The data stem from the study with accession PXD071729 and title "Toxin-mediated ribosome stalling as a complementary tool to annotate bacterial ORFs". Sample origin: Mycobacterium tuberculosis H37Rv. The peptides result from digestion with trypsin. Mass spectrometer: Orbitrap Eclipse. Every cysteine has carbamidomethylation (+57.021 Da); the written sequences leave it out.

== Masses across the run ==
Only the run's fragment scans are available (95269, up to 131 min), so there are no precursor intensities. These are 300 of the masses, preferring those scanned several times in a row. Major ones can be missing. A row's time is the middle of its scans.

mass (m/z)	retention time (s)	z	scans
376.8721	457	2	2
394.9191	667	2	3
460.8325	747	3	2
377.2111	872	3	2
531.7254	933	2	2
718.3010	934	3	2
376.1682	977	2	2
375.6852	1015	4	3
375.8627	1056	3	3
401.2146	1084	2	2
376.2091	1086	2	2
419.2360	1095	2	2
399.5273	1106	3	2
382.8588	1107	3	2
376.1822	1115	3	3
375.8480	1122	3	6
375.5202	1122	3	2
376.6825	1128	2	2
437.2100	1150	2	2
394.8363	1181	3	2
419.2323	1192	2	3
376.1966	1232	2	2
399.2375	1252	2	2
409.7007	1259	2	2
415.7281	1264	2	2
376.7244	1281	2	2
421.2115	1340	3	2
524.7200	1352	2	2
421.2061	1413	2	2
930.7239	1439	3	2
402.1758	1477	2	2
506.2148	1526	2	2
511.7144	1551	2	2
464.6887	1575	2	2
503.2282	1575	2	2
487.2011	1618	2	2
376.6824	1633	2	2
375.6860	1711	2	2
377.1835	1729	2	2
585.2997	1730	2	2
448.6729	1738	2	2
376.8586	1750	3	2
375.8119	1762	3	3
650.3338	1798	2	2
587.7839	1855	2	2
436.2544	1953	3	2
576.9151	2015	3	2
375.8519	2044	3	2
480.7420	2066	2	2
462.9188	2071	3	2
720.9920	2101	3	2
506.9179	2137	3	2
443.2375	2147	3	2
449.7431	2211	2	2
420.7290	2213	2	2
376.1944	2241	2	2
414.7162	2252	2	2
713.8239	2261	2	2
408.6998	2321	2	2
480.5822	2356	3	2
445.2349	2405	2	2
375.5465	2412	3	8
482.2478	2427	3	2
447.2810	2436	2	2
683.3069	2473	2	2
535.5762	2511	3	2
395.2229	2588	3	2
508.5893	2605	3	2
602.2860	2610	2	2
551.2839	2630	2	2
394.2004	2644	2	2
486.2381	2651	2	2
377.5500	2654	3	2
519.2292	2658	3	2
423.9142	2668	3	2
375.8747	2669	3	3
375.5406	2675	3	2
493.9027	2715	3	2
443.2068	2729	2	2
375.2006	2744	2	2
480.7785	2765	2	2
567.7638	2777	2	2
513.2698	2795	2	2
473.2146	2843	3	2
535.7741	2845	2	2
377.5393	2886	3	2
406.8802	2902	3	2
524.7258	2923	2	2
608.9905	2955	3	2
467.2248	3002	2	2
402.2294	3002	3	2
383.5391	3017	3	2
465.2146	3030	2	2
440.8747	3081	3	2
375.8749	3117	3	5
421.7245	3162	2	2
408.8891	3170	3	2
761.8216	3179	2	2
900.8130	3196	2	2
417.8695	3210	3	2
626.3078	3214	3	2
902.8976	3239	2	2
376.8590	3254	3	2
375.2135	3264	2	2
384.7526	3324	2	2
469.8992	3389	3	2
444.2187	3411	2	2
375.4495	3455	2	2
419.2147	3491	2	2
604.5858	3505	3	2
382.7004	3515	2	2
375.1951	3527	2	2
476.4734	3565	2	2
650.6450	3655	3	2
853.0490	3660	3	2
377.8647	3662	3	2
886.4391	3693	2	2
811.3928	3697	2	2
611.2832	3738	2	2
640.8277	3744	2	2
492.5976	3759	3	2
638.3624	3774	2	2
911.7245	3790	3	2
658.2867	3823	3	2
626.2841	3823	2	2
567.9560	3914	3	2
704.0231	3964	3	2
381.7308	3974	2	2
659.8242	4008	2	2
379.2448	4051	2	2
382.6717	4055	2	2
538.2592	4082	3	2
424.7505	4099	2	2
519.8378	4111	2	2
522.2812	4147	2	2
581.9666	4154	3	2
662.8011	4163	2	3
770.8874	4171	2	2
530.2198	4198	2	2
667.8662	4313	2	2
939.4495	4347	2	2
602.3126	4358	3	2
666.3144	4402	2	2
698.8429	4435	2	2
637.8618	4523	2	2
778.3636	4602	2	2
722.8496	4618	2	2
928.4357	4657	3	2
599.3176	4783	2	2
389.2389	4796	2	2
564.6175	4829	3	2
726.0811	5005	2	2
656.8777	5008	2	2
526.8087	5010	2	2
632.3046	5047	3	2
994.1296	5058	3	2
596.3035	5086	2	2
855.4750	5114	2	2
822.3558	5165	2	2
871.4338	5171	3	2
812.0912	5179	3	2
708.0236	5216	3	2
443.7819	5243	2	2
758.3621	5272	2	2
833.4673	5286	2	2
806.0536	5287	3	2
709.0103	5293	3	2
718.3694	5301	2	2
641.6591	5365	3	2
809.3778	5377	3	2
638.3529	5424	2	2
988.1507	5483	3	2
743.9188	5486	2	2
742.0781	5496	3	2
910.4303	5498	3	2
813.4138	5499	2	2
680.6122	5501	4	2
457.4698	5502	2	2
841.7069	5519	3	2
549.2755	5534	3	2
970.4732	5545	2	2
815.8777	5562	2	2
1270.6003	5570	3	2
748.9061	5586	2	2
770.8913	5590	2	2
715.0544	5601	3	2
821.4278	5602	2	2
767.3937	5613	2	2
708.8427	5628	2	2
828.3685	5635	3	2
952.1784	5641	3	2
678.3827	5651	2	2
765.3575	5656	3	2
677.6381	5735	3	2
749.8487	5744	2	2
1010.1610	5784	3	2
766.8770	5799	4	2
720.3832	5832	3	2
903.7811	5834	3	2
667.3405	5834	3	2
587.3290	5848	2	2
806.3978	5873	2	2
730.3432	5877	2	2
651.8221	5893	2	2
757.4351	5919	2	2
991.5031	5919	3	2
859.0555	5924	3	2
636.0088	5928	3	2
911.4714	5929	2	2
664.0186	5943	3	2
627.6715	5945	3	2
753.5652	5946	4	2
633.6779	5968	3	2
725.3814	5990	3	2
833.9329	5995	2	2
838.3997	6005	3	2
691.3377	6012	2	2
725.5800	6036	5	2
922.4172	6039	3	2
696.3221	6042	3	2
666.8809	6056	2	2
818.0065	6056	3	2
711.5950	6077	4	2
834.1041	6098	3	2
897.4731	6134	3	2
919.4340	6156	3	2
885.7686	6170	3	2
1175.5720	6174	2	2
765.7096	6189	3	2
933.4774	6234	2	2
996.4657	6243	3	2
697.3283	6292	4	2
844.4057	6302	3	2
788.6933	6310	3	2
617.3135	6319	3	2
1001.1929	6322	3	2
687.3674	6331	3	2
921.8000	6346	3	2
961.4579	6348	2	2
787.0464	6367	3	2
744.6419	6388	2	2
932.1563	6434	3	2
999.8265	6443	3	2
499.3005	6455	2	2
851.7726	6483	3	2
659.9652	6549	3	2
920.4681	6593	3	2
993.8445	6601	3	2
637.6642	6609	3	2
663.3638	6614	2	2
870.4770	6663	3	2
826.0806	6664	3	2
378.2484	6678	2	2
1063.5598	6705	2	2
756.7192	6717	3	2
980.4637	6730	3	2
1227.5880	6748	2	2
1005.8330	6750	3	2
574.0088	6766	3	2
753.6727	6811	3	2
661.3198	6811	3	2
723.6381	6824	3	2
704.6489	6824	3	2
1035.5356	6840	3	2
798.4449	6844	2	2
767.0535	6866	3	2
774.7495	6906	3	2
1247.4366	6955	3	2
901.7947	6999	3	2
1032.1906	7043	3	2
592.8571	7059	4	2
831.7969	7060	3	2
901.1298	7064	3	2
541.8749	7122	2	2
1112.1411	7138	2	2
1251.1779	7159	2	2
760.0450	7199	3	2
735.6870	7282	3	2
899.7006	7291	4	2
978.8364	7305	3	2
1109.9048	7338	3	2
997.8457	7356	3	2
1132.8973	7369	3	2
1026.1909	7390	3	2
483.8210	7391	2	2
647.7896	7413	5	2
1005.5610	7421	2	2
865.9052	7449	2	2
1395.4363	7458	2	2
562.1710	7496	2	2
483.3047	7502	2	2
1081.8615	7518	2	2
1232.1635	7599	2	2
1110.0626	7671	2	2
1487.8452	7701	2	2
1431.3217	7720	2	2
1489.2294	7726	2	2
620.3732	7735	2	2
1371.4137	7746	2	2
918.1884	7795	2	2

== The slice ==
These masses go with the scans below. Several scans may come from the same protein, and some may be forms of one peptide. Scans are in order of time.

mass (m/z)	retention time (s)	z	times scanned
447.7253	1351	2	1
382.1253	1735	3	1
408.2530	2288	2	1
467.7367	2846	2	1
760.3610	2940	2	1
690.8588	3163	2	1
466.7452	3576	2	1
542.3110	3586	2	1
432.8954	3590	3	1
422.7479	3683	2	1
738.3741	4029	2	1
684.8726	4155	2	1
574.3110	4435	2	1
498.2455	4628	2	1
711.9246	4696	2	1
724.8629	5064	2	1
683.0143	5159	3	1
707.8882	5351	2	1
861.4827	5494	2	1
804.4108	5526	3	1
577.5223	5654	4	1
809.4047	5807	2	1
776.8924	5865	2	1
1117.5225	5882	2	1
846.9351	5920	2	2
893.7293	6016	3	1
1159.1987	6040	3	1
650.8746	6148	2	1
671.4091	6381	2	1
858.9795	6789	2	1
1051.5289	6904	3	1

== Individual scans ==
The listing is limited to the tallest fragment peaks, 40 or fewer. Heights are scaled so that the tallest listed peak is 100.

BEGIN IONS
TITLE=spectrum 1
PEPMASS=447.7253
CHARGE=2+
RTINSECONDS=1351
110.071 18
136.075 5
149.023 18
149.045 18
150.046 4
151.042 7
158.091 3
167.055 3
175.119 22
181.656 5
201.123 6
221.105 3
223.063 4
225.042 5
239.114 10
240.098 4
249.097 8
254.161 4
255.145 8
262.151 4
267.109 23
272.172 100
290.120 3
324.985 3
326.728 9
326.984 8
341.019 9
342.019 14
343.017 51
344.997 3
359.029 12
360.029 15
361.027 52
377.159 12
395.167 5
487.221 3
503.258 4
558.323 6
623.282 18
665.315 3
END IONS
What each peak is:
* 110.071 = Imm-H
* 158.091 = y1-NH3
* 175.119 = y1
* 239.114 = a2
* 249.097 = b2-H2O
* 254.161 = y2-H2O
* 255.145 = y2-NH3
* 267.109 = b2
* 272.172 = y2
* 377.159 = b3-H2O
* 395.167 = b3
* 623.282 = b5
Matches:
#1 HEQIDPR, probability 95%

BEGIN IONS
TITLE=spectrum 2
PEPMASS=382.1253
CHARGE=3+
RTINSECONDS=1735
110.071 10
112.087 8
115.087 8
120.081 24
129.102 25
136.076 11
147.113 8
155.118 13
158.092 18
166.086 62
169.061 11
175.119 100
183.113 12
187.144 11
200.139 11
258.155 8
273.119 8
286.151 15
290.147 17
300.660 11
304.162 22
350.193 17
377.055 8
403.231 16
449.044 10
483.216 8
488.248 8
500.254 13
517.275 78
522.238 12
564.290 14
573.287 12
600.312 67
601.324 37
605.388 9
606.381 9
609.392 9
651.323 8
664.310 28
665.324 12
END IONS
What each peak is: none made
Matches: no peptide assigned

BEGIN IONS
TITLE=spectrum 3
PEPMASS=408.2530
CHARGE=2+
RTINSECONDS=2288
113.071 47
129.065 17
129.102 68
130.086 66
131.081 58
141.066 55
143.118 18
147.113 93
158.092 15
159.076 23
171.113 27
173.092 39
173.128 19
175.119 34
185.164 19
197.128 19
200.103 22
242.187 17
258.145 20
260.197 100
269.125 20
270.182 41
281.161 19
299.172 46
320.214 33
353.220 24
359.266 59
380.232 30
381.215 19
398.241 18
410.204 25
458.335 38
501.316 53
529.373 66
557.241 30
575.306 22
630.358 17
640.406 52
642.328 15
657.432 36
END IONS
What each peak is:
* 129.102 = y1-H2O
* 130.086 = y1-NH3
* 131.081 = a2
* 141.066 = b2-H2O
* 143.118 = int AV-CO
* 147.113 = y1
* 159.076 = b2
* 171.113 = int AV
* 200.103 = int QA
* 242.187 = y2-H2O
* 260.197 = y2
* 269.125 = b3-H2O
* 270.182 = int AVV
* 299.172 = int QAV
* 359.266 = y3
* 398.241 = int QAVV
* 458.335 = y4
* 529.373 = y5
* 640.406 = y6-NH3
* 657.432 = y6
Matches:
#1 GTQAVVLK, probability 99%

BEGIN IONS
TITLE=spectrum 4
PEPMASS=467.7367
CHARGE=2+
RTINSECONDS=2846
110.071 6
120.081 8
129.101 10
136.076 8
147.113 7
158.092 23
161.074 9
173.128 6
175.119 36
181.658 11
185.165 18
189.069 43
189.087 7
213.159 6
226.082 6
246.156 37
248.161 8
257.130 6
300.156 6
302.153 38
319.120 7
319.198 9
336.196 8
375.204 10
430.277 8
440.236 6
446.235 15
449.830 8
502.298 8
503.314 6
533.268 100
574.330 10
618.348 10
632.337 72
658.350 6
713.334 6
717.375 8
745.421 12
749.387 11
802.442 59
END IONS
What each peak is:
* 129.101 = y1-H2O
* 147.113 = y1
* 158.092 = a2
* 248.161 = y2
* 319.198 = y3
* 503.314 = y5
* 618.348 = y6
* 749.387 = y7
Matches:
#1 NAMDALATK, probability 90%

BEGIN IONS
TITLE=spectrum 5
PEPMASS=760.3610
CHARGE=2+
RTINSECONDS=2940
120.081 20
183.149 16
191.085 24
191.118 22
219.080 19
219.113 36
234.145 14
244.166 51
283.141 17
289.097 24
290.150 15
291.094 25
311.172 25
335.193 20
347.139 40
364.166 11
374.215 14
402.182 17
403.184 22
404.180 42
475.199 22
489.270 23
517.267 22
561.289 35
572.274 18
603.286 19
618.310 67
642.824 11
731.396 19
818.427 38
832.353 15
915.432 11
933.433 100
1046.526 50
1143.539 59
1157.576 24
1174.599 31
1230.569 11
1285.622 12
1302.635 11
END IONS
What each peak is:
* 120.081 = Imm-F
* 191.118 = a2
* 219.113 = b2
* 290.150 = b3
* 374.215 = y3
* 572.274 = y10^2+
* 603.286 = y5
* 832.353 = y7
* 1143.539 = y10
* 1230.569 = y11
Matches:
#1 FAASPITNDNDQAR, probability 90%
Probably mixed in: M(ox)AQQIDSLGPETSK (2+, m/z 760.87): b2 219.080, y2 234.145, y3 335.193, b3 347.139, b4 475.199, y5 561.289, y6 618.310, y7 731.396, y8 818.427, y11 1174.599

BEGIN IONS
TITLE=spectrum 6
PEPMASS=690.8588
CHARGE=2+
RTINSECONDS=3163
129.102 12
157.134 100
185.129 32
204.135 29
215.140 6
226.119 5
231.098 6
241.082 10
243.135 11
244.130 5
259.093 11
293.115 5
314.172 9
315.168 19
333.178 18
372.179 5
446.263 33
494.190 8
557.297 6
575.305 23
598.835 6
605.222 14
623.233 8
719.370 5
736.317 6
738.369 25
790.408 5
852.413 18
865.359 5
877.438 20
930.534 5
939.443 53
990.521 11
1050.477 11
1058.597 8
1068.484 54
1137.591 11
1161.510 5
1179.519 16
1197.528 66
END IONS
What each peak is:
* 226.119 = b2-H2O
* 244.130 = b2
* 719.370 = y7
* 790.408 = y8
* 877.438 = y9
* 990.521 = y10
* 1137.591 = y11
Matches:
#1 DKFLSAATSSTPR, probability 90%
Probably mixed in: ALEESNYELEGK (2+, m/z 691.33): b2 185.129, y2 204.135, b3 314.172, y3 333.178, y4 446.263, y5 575.305, y6 738.369, y7 852.413, y8 939.443, y9 1068.484, y10 1197.528

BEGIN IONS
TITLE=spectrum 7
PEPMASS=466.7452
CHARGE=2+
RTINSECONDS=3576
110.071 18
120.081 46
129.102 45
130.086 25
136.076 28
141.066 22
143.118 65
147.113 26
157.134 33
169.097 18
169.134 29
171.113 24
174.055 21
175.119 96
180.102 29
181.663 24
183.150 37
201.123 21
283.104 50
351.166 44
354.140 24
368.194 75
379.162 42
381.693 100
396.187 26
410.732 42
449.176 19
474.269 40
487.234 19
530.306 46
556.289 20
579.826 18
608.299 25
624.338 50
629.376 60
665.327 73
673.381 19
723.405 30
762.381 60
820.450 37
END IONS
What each peak is:
* 120.081 = Imm-F
* 129.102 = y1-H2O
* 130.086 = y1-NH3
* 143.118 = a2
* 147.113 = y1
* 171.113 = b2
* 381.693 = y7^2+
* 608.299 = y5
* 665.327 = y6
* 762.381 = y7
Matches:
#1 GLPGFGEQK, probability 99%

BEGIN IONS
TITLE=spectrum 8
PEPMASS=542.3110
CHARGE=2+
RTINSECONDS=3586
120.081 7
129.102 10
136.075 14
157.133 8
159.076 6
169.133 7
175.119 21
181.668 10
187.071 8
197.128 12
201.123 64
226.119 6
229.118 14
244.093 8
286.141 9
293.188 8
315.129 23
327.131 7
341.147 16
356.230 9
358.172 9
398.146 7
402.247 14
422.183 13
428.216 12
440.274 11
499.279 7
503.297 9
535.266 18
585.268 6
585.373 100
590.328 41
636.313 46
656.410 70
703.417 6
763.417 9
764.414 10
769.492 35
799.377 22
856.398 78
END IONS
What each peak is:
* 159.076 = a2
* 175.119 = y1
* 187.071 = b2
* 293.188 = y5^2+
* 315.129 = b3
* 428.216 = b4
* 440.274 = y8-H2O^2+
* 585.373 = y5
* 656.410 = y6
* 769.492 = y7
Matches:
#1 ADQLAPVITR, probability 99%
Probably mixed in: DLGYTLSCR (2+, m/z 542.76): b2 229.118, b3 286.141, y3 422.183, y4 535.266, y5 636.313, y6 799.377, y7 856.398

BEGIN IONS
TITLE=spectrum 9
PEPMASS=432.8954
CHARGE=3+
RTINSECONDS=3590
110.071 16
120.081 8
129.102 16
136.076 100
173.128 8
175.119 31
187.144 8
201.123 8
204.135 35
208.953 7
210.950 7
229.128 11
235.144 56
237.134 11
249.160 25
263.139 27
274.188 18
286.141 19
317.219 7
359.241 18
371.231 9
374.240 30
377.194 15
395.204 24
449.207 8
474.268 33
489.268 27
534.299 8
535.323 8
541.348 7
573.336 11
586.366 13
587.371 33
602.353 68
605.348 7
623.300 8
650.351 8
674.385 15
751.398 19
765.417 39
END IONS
What each peak is:
* 110.071 = Imm-H
* 175.119 = y1
* 229.128 = y2-NH3
* 237.134 = b2
* 359.241 = y3
* 377.194 = b4-H2O
* 395.204 = b4
* 474.268 = y4
* 573.336 = y5
* 623.300 = b6
* 674.385 = y6
Matches:
#1 HVASPMTVDIAR, probability 99%
Probably mixed in: VYADVVAK (2+, m/z 432.74): b2 263.139, y3 317.219, b4 449.207, y6 602.353, y7 765.417

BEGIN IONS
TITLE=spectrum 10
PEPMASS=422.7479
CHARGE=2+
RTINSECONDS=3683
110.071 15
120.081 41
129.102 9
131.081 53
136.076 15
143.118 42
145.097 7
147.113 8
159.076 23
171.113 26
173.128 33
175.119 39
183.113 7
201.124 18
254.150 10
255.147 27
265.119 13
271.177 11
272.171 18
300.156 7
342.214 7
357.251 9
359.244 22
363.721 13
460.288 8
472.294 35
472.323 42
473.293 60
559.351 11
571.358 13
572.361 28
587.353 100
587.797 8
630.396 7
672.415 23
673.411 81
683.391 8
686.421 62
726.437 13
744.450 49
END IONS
What each peak is:
* 131.081 = a2
* 159.076 = b2
* 175.119 = y1
* 271.177 = y2-NH3
* 300.156 = int DLA
* 342.214 = y3-NH3
* 359.244 = y3
* 472.323 = y4
* 587.353 = y5
* 686.421 = y6
Matches:
#1 SAVDLALR, probability 99%

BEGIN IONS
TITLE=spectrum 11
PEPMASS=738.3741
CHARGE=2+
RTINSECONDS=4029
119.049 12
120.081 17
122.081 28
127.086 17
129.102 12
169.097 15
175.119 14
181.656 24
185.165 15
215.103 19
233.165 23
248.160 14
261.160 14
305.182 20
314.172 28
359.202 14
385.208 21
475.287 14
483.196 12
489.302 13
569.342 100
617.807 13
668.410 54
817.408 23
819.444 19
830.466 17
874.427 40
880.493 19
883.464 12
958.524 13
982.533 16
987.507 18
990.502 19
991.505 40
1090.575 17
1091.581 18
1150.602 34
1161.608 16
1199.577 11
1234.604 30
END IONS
What each peak is:
* 175.119 = y1
* 185.165 = a2
* 817.408 = y7
* 874.427 = y8
* 987.507 = y9
Matches:
#1 LVEM(ox)LGPESDTLR, probability 90%

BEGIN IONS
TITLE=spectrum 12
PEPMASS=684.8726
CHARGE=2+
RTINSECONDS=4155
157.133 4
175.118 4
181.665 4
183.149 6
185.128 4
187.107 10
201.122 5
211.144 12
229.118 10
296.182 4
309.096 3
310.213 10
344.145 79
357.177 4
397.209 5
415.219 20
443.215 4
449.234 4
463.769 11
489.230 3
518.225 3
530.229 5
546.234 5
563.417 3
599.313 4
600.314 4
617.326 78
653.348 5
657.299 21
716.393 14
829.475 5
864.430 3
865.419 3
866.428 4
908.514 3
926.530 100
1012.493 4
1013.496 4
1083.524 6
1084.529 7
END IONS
What each peak is:
* 183.149 = int PL-CO
* 201.122 = a2
* 211.144 = int PL
* 229.118 = b2
* 310.213 = int VPL
* 344.145 = b3
* 357.177 = int PAST
* 415.219 = a4
* 443.215 = b4
* 449.234 = y4
* 463.769 = y9^2+
* 599.313 = y6-H2O
* 617.326 = y6
* 653.348 = b6
* 716.393 = y7
* 829.475 = y8
* 908.514 = y9-H2O
* 926.530 = y9
Matches:
#1 LDDVPLVPASTNK, probability 99%

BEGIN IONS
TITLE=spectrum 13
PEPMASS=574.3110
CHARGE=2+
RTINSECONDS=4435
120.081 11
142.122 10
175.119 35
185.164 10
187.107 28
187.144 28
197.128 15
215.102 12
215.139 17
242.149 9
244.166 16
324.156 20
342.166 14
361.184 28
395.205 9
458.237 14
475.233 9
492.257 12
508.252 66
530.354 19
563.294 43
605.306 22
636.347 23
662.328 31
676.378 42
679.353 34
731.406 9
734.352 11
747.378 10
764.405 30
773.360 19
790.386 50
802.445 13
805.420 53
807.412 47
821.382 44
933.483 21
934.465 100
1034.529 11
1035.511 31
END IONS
What each peak is:
* 175.119 = y1
* 187.144 = a2
* 197.128 = b2-H2O
* 215.139 = b2
* 458.237 = y8-H2O^2+
* 731.406 = y6
* 802.445 = y7
* 933.483 = y8
* 1034.529 = y9
Matches:
#1 ITMANSLELR, probability 99%
Probably mixed in: DVLSEFPADR (2+, m/z 574.78): b2 215.102, y3 361.184, y5 605.306, y6 734.352, y7 821.382, y8 934.465

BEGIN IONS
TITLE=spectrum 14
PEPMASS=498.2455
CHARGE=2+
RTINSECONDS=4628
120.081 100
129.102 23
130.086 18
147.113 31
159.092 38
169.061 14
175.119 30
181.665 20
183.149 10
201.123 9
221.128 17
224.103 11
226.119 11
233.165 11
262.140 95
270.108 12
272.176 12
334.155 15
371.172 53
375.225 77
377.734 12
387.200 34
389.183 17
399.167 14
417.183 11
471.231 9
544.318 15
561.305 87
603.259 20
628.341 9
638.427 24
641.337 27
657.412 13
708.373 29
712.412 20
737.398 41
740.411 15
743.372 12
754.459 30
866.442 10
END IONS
What each peak is:
* 120.081 = Imm-F
* 129.102 = y1-H2O
* 130.086 = y1-NH3
* 147.113 = y1
* 159.092 = Imm-W
* 169.061 = b2-H2O
* 262.140 = y2
* 270.108 = b3-H2O
* 334.155 = int FW
* 375.225 = y3
* 561.305 = y4
* 603.259 = b5-H2O
* 708.373 = y5
* 866.442 = y7
Matches:
#1 EGTFWLDK, probability 99%
Probably mixed in: RADQLGVPLAQIGR (3+, m/z 498.62): y1 175.119, b4 471.231, y5 544.318, b6 641.337, b7 740.411, y7 754.459

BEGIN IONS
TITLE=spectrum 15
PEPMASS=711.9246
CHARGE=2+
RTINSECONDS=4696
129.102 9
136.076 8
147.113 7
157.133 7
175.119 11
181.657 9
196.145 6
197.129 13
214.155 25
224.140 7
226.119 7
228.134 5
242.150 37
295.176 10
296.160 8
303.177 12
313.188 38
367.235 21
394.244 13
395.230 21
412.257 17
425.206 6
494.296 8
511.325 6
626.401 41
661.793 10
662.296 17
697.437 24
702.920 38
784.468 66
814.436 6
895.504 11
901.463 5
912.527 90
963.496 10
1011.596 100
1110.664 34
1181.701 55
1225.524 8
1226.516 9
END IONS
What each peak is:
* 175.119 = y1
* 214.155 = a2
* 224.140 = b2-H2O
* 228.134 = int VQ
* 242.150 = b2
* 295.176 = b3-H2O
* 296.160 = b3-NH3
* 303.177 = y2
* 313.188 = b3
* 394.244 = b4-H2O
* 395.230 = b4-NH3
* 412.257 = b4
* 494.296 = b5-NH3
* 511.325 = b5
* 626.401 = y5
* 697.437 = y6
* 702.920 = prec-H2O^2+
* 784.468 = y7
* 895.504 = y8-NH3
* 912.527 = y8
* 1011.596 = y9
* 1110.664 = y10
* 1181.701 = y11
Matches:
#1 QLAVVQSAPLIQR, probability 99%

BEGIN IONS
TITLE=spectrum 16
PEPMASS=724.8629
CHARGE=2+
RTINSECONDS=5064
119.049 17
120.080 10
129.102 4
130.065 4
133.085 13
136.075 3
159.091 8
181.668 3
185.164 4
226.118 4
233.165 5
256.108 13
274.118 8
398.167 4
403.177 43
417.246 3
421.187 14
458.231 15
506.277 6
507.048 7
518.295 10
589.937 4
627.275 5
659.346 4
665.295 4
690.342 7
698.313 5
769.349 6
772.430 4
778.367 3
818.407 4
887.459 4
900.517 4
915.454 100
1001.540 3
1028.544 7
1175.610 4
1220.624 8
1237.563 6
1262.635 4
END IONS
What each peak is:
* 120.080 = Imm-F
* 129.102 = y1-H2O
* 159.091 = Imm-W
* 226.118 = int PQ
* 256.108 = b2-H2O
* 274.118 = b2
* 398.167 = int PQGD
* 403.177 = b3-H2O
* 417.246 = y5
* 421.187 = b3
* 458.231 = y10^2+
* 518.295 = y6
* 690.342 = y8
* 818.407 = y9
* 915.454 = y10
* 1028.544 = y11
* 1175.610 = y12
* 1262.635 = y13
Matches:
#1 WSFIPQGDTGAAAK, probability 99%

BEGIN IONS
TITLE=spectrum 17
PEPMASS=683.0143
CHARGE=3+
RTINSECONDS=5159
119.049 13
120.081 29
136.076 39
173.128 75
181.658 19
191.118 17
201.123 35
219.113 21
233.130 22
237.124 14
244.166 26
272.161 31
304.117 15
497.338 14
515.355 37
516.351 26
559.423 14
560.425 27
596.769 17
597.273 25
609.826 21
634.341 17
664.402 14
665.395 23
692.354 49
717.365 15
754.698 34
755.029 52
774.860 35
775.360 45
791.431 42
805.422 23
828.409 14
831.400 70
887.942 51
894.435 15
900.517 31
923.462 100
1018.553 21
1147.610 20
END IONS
What each peak is: none made
Matches: none found

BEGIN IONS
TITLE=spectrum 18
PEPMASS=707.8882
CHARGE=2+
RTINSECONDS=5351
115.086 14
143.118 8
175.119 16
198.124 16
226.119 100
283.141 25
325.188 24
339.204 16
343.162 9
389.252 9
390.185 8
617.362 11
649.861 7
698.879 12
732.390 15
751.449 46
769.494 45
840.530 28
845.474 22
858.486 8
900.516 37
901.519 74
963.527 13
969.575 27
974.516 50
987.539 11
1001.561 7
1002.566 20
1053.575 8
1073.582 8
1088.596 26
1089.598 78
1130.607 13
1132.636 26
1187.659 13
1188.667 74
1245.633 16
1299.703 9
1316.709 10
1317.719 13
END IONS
What each peak is:
* 175.119 = y1
* 283.141 = b3
* 339.204 = int APLG
* 389.252 = y3
* 698.879 = prec-H2O^2+
* 769.494 = y7
* 840.530 = y8
* 969.575 = y9
* 1132.636 = y10
* 1299.703 = y12-H2O
* 1317.719 = y12
Matches:
#1 PGQYEAPLGITLR, probability 99%

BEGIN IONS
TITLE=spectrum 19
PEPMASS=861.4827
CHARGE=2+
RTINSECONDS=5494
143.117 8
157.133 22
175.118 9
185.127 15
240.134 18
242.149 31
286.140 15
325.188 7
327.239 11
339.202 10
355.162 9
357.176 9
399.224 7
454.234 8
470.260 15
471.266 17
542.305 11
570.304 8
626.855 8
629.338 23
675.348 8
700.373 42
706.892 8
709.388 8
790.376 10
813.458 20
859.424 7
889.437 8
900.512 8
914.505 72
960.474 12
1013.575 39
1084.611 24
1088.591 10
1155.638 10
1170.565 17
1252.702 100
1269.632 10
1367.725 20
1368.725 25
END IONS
What each peak is:
* 157.133 = a2
* 175.118 = y1
* 185.127 = b2
* 240.134 = int PAA
* 242.149 = b3
* 286.140 = int GLD
* 339.202 = int PAAV
* 355.162 = int DPAA
* 399.224 = int LGLD
* 470.260 = b5
* 471.266 = y5
* 542.305 = y6
* 626.855 = y14^2+
* 629.338 = y7
* 700.373 = y8
* 709.388 = b8
* 813.458 = y9
* 914.505 = y10
* 1013.575 = y11
* 1084.611 = y12
* 1155.638 = y13
* 1252.702 = y14
* 1367.725 = y15
* 1368.725 = y15 isotope
Matches:
#1 ALGLDPAAVTIASAPAGAR, probability 99%

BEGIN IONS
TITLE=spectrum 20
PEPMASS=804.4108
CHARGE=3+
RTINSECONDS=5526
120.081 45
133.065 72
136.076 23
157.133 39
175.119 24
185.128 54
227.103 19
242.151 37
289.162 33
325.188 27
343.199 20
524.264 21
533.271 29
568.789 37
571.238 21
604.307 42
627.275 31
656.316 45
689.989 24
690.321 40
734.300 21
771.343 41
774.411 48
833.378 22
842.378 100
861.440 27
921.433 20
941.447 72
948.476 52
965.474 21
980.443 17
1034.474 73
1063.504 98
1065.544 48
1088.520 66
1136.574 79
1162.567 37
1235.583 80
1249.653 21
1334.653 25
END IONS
What each peak is:
* 175.119 = y1
* 289.162 = y2
* 524.264 = b11-H2O^2+
* 533.271 = b11^2+
* 568.789 = b12^2+
* 604.307 = y5
* 774.411 = y7
* 861.440 = y8
* 948.476 = y9
* 1063.504 = y10
* 1065.544 = b11
* 1136.574 = b12
* 1162.567 = y11
* 1249.653 = b13
Matches:
#1 LNTAHIDTAGAALVDSSGLSLDNR, probability 90%
Probably mixed in: IAGTPESQEYVFFVADSQHER (3+, m/z 804.05): b2 185.128, b3 242.151, b4 343.199, y5 656.316, y6 771.343, y7 842.378, y8 941.447, y9 1088.520, y10 1235.583, y11 1334.653

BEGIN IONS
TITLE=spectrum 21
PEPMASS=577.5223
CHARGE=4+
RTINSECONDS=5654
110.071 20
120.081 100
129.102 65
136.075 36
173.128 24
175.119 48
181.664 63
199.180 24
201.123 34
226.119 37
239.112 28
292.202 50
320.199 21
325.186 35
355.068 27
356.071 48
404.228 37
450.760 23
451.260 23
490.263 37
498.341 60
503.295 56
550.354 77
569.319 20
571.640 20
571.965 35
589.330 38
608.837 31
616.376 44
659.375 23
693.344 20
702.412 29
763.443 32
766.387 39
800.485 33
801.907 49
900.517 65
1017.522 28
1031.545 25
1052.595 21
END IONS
What each peak is: none made
Matches: unassigned

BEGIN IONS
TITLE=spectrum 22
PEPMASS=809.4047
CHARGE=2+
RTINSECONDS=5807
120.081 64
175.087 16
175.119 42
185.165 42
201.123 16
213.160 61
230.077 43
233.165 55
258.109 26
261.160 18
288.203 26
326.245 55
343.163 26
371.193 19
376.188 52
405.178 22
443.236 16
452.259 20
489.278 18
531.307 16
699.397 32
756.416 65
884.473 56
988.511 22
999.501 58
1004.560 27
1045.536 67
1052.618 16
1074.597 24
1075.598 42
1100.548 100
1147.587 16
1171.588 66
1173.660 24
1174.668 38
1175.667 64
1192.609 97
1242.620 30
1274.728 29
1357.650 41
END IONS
What each peak is:
* 120.081 = Imm-F
* 175.119 = y1
* 233.165 = a2
* 258.109 = int DAA
* 261.160 = b2
* 288.203 = y2
* 371.193 = int LDAA
* 376.188 = b3
* 531.307 = y4
* 699.397 = y6
* 756.416 = y7
* 884.473 = y8
* 999.501 = y9
* 1100.548 = y10
* 1171.588 = y11
* 1242.620 = y12
* 1357.650 = y13
Matches:
#1 FLDAATDQGPAGWLR, probability 99%

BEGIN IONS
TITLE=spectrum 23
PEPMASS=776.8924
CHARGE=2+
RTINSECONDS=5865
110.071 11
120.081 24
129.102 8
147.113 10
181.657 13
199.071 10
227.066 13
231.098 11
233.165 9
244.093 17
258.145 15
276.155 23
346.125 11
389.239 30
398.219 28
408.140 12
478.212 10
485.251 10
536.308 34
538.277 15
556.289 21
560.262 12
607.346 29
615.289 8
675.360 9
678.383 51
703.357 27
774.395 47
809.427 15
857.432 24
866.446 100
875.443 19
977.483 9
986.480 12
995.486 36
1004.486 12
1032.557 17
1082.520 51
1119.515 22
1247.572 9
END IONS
What each peak is:
* 129.102 = y1-H2O
* 147.113 = y1
* 408.140 = b3
* 1032.557 = y10
Matches:
#1 YDEITAVLEDSVAK, probability 60%
#2 another sequence or form, probability 40%
Probably mixed in: LFHSAFATEDQSEGMAAFIEK (3+, m/z 777.03): y2 276.155, y3 389.239, b3 398.219, b4 485.251, y4 536.308, b5 556.289, y5 607.346, y6 678.383, b6 703.357, b7 774.395, y7 809.427, y8 866.446, b8 875.443, y9 995.486, b9 1004.486, y10 1082.520, b10 1119.515, b11 1247.572

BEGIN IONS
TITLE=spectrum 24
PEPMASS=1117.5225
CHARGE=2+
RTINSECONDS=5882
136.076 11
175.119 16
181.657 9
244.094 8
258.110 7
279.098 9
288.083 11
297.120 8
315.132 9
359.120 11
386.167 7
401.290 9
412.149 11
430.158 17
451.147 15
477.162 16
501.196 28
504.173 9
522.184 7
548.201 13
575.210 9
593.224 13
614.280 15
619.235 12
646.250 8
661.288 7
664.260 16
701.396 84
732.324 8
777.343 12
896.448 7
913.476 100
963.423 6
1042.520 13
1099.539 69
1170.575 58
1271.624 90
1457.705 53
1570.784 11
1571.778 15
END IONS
What each peak is:
* 136.076 = Imm-Y
* 175.119 = y1
* 244.094 = int NE
* 258.110 = int DAA
* 279.098 = b2
* 288.083 = int DGD
* 315.132 = int GDAA
* 359.120 = int DGDA
* 401.290 = y3
* 451.147 = b4
* 504.173 = b5-H2O
* 522.184 = b5
* 575.210 = b6-H2O
* 593.224 = b6
* 646.250 = b7-H2O
* 664.260 = b7
* 701.396 = y6
* 777.343 = b8
* 896.448 = y8-NH3
* 913.476 = y8
* 963.423 = b9
* 1042.520 = y9
* 1099.539 = y10
* 1170.575 = y11
* 1271.624 = y12
* 1457.705 = y13
* 1570.784 = y14
* 1571.778 = y14 isotope
Matches:
#1 YDGDAAALWTAGEPDGNELLR, probability 99%

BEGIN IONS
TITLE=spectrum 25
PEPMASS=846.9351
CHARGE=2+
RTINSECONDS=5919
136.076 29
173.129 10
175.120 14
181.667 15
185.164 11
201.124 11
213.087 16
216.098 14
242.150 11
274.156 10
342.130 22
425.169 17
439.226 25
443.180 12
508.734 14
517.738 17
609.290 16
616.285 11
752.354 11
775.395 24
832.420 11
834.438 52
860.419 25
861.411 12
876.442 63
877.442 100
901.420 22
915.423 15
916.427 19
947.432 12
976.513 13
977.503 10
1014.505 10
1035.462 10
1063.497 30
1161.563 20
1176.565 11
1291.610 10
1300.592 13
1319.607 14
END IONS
What each peak is:
* 175.120 = y1
* 185.164 = a2
* 901.420 = y9
* 976.513 = b9-NH3
* 1014.505 = y10
* 1161.563 = y11
Matches:
#1 VLTFAFISNEAGPNGR, probability 65%
#2 another sequence or form, probability 35%

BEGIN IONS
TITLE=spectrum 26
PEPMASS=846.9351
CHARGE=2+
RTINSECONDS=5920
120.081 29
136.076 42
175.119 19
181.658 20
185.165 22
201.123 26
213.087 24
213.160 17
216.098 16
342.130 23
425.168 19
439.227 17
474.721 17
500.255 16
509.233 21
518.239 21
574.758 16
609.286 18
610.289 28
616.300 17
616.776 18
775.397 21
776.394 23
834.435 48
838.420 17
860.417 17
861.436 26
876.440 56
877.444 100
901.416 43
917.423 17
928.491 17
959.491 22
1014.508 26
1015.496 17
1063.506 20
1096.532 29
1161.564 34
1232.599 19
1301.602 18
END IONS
What each peak is:
* 120.081 = Imm-F
* 175.119 = y1
* 185.165 = a2
* 213.160 = b2
* 500.255 = y5
* 838.420 = prec-NH3^2+
* 901.416 = y9
* 1014.508 = y10
* 1161.564 = y11
* 1232.599 = y12
Matches:
#1 VLTFAFISNEAGPNGR, probability 85%
#2 another sequence or form, probability 15%

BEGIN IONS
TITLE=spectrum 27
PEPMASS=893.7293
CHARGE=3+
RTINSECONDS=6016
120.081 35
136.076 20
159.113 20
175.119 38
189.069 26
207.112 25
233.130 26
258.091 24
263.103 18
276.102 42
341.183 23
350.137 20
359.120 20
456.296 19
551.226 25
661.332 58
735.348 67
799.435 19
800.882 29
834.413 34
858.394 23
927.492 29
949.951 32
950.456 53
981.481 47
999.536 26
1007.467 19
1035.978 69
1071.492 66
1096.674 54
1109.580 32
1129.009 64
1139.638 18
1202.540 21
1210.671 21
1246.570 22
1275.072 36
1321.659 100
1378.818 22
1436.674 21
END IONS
What each peak is:
* 120.081 = Imm-F
* 136.076 = Imm-Y
* 175.119 = y1
* 189.069 = b2
* 258.091 = b3-H2O
* 263.103 = int FD
* 276.102 = b3
* 341.183 = int PDK
* 350.137 = int SFD
* 359.120 = int DAGD
* 551.226 = y4
* 661.332 = y11^2+
* 735.348 = y6
* 834.413 = y7
* 949.951 = y16^2+
* 950.456 = y16^2+ isotope
* 981.481 = y8
* 1007.467 = y17^2+
* 1035.978 = y18^2+
* 1071.492 = y19^2+
* 1109.580 = y9
* 1129.009 = y20^2+
* 1202.540 = y21^2+
* 1321.659 = y11
* 1436.674 = y12
Matches:
#1 MGSFDAGDIADYDPDKFVALCSER, probability 99%

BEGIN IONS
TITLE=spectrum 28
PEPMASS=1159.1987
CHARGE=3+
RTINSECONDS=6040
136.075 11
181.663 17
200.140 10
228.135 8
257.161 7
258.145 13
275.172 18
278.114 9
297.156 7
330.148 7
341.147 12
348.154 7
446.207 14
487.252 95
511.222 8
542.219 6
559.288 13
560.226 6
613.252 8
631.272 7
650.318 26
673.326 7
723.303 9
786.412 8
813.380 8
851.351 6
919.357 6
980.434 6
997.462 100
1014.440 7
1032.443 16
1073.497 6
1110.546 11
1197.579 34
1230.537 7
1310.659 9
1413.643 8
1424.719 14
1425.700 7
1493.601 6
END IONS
What each peak is:
* 136.075 = Imm-Y
* 200.140 = int NI-CO
* 228.135 = int NI
* 257.161 = y2-H2O
* 258.145 = y2-NH3
* 275.172 = y2
* 278.114 = int YN
* 330.148 = int PSY-H2O
* 341.147 = int PDQ
* 348.154 = int PSY
* 446.207 = int PAYN
* 487.252 = y4
* 511.222 = int PSYY
* 542.219 = b6-H2O
* 559.288 = int PAYNI
* 560.226 = b6
* 613.252 = b7-H2O
* 631.272 = b7
* 650.318 = y5
* 723.303 = int PSYYPD
* 813.380 = y6
* 919.357 = b9
* 980.434 = y8-NH3
* 997.462 = y8
* 1014.440 = b10-H2O
* 1032.443 = b10
* 1110.546 = y9
* 1197.579 = y10
* 1310.659 = y11
* 1424.719 = y12
* 1493.601 = b14
Matches:
#1 GTDTGQACQIQM(ox)ADPAYNINISLPSYYPDQK, probability 80%
#2 GTDTGQACQIQMSDPAYNINISLPSYYPDQK, probability 5%
Different peptides fit this precursor.

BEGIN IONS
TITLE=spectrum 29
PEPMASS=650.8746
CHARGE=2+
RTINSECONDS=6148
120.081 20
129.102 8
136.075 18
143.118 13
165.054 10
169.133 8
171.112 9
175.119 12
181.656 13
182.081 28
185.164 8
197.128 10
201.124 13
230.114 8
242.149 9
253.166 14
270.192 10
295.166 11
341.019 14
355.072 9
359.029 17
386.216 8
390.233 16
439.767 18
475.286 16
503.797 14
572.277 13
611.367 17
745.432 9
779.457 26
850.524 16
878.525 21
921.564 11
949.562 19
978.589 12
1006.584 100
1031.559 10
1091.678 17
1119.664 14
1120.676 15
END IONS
What each peak is:
* 120.081 = Imm-F
* 136.075 = Imm-Y
* 143.118 = int AV-CO
* 171.112 = int AV
* 182.081 = y1
* 242.149 = int AVA
* 253.166 = b2-NH3
* 270.192 = b2
* 295.166 = y2
* 390.233 = b7^2+
* 439.767 = b8^2+
* 475.286 = b9^2+
* 503.797 = b10^2+
* 611.367 = b5
* 779.457 = b7
* 878.525 = b8
* 921.564 = a9
* 949.562 = b9
* 978.589 = a10
* 1006.584 = b10
* 1031.559 = y10
* 1091.678 = a11
* 1119.664 = b11
* 1120.676 = b11 isotope
Matches:
#1 LRPPFPAVAGLY, probability 99%

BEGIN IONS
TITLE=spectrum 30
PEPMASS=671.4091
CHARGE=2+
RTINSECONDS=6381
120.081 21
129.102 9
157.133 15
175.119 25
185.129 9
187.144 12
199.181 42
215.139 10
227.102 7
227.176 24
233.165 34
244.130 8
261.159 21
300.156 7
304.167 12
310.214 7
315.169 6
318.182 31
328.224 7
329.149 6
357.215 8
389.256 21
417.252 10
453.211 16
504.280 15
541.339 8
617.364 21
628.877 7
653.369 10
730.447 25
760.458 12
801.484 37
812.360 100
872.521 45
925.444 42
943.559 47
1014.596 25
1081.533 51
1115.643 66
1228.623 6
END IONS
What each peak is:
* 157.133 = int AL-CO
* 175.119 = y1
* 185.129 = int AL
* 187.144 = int LT-CO
* 199.181 = a2
* 215.139 = int LT
* 227.176 = b2
* 244.130 = int TAA
* 310.214 = b3-H2O
* 315.169 = int TAAA
* 328.224 = b3
* 357.215 = y6-NH3^2+
* 504.280 = y4
* 541.339 = b6
* 617.364 = y5
* 730.447 = y6
* 801.484 = y7
* 872.521 = y8
* 943.559 = y9
* 1014.596 = y10
* 1115.643 = y11
Matches:
#1 ILTAAAALLTLDR, probability 99%
Probably mixed in: LFGVLPFDYDR (2+, m/z 671.35): b2 261.159, b3 318.182, b4 417.252, y3 453.211, y6 812.360, y7 925.444, y9 1081.533

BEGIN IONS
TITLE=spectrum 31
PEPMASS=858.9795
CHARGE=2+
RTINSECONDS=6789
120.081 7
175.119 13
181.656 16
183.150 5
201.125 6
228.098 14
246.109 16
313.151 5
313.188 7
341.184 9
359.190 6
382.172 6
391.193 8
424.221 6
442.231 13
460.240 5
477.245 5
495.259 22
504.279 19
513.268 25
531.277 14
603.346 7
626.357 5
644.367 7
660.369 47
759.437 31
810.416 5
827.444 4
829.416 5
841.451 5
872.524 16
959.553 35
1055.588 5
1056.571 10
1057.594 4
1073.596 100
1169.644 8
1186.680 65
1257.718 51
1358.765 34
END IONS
What each peak is:
* 175.119 = y1
* 201.125 = int SL
* 228.098 = b3-H2O
* 246.109 = b3
* 341.184 = b4-H2O
* 359.190 = b4
* 391.193 = y3
* 442.231 = b5-H2O
* 460.240 = b5
* 504.279 = y4
* 513.268 = b6-H2O
* 531.277 = b6
* 603.346 = y5
* 626.357 = b7-H2O
* 644.367 = b7
* 660.369 = y6
* 759.437 = y7
* 872.524 = y8
* 959.553 = y9
* 1055.588 = y10-H2O
* 1056.571 = y10-NH3
* 1057.594 = b11
* 1073.596 = y10
* 1169.644 = y11-NH3
* 1186.680 = y11
* 1257.718 = y12
* 1358.765 = y13
Matches:
#1 TGSLTAINSLVGVLTDR, probability 99%

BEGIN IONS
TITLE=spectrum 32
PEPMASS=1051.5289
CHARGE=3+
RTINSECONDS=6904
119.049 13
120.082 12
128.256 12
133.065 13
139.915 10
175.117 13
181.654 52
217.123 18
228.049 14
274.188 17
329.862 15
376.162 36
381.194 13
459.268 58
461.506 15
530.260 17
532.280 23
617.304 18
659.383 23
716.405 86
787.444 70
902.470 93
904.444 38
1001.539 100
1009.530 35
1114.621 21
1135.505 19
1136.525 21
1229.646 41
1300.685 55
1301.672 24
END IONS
What each peak is:
* 120.082 = Imm-F
* 175.117 = y1
* 274.188 = y2
* 376.162 = b3
* 459.268 = y4
* 532.280 = int PGTYL
* 617.304 = b6
* 659.383 = y6
* 716.405 = y7
* 787.444 = y8
* 902.470 = y9
* 1001.539 = y10
* 1009.530 = y20^2+
* 1114.621 = y11
* 1229.646 = y12
* 1300.685 = y13
Matches:
#1 GW(kyn)QVAAGEFGQPGTYLSVADIVDAGSLGQVR, probability 40%
#2 another sequence or form, probability 60%

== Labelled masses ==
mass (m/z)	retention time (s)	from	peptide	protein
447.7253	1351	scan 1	HEQIDPR	Rv2926c
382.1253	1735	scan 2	not assigned	-
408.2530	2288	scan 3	GTQAVVLK	mpt64
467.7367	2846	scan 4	NAMDALATK	Rv3627c
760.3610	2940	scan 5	FAASPITNDNDQAR	asnB
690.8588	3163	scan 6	DKFLSAATSSTPR	mpt64
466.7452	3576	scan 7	GLPGFGEQK	Conserved protein (O06554)
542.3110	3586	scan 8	ADQLAPVITR	asnB
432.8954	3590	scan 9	HVASPMTVDIAR	Rv2926c
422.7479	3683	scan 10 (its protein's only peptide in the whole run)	SAVDLALR	vapB15 (rests on one peptide)
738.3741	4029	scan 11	LVEM(ox)LGPESDTLR	Rv2926c
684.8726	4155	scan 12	LDDVPLVPASTNK	Rv3627c
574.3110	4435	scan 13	ITMANSLELR	asnB
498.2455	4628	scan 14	EGTFWLDK	nuoF
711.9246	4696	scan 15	QLAVVQSAPLIQR	Rv3627c
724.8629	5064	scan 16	WSFIPQGDTGAAAK	nuoF
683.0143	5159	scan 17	not assigned	-
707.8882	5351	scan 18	PGQYEAPLGITLR	nuoF
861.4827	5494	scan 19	ALGLDPAAVTIASAPAGAR	Rv3627c
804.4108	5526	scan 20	LNTAHIDTAGAALVDSSGLSLDNR	Rv3627c
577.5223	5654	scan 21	not assigned	-
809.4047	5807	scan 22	FLDAATDQGPAGWLR	Rv3627c
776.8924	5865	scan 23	YDEITAVLEDSVAK (uncertain)	asnB, if the peptide is right
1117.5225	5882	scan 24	YDGDAAALWTAGEPDGNELLR	Conserved protein (O06554)
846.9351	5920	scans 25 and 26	VLTFAFISNEAGPNGR	Rv3627c
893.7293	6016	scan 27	MGSFDAGDIADYDPDKFVALCSER	Conserved protein (O06554)
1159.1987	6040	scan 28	GTDTGQACQIQM(ox)ADPAYNINISLPSYYPDQK (uncertain)	-
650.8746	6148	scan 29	LRPPFPAVAGLY	nuoF
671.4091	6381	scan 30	ILTAAAALLTLDR	Rv3627c
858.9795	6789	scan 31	TGSLTAINSLVGVLTDR	Rv3627c
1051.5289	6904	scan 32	GW(kyn)QVAAGEFGQPGTYLSVADIVDAGSLGQVR (only a guess)	Conserved protein (O06554), if the peptide is right

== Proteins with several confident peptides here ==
- Scans 1, 9 and 11: 3 peptides of Uncharacterized protein Rv2926c (Rv2926c, P9WL17). These scans cover residues 24-35, 182-188 and 192-204 of its 207 residues.
- Scans 3 and 6: 2 peptides of Immunogenic protein MPT64 (mpt64, P9WIN9). These scans cover residues 75-87 and 108-115 of its 228 residues.
- Scans 4, 12, 15, 19, 20, 22, 26, 30 and 31: 9 peptides of Carboxypeptidase Rv3627c (Rv3627c, O06380). These scans cover residues 105-130, 256-287, 328-351, 392-406, 409-425 and 429-453 of its 461 residues. Scan 25 may belong here too.
- Scans 5, 8 and 13: 3 peptides of Putative asparagine synthetase [glutamine-hydrolyzing] (asnB, P9WN33). These scans cover residues 230-239, 245-258 and 509-518 of its 652 residues. Scan 23 may belong here too.
- Scans 7, 24 and 27: 3 peptides of Conserved protein (Rv1156, O06554). These scans cover residues 49-72, 97-117 and 121-129 of its 195 residues. Scan 32 may belong here too.
- Scans 14, 16, 18 and 29: 4 peptides of NADH-quinone oxidoreductase subunit F (nuoF, P9WIV7). These scans cover residues 73-86, 202-213, 262-274 and 361-368 of its 445 residues.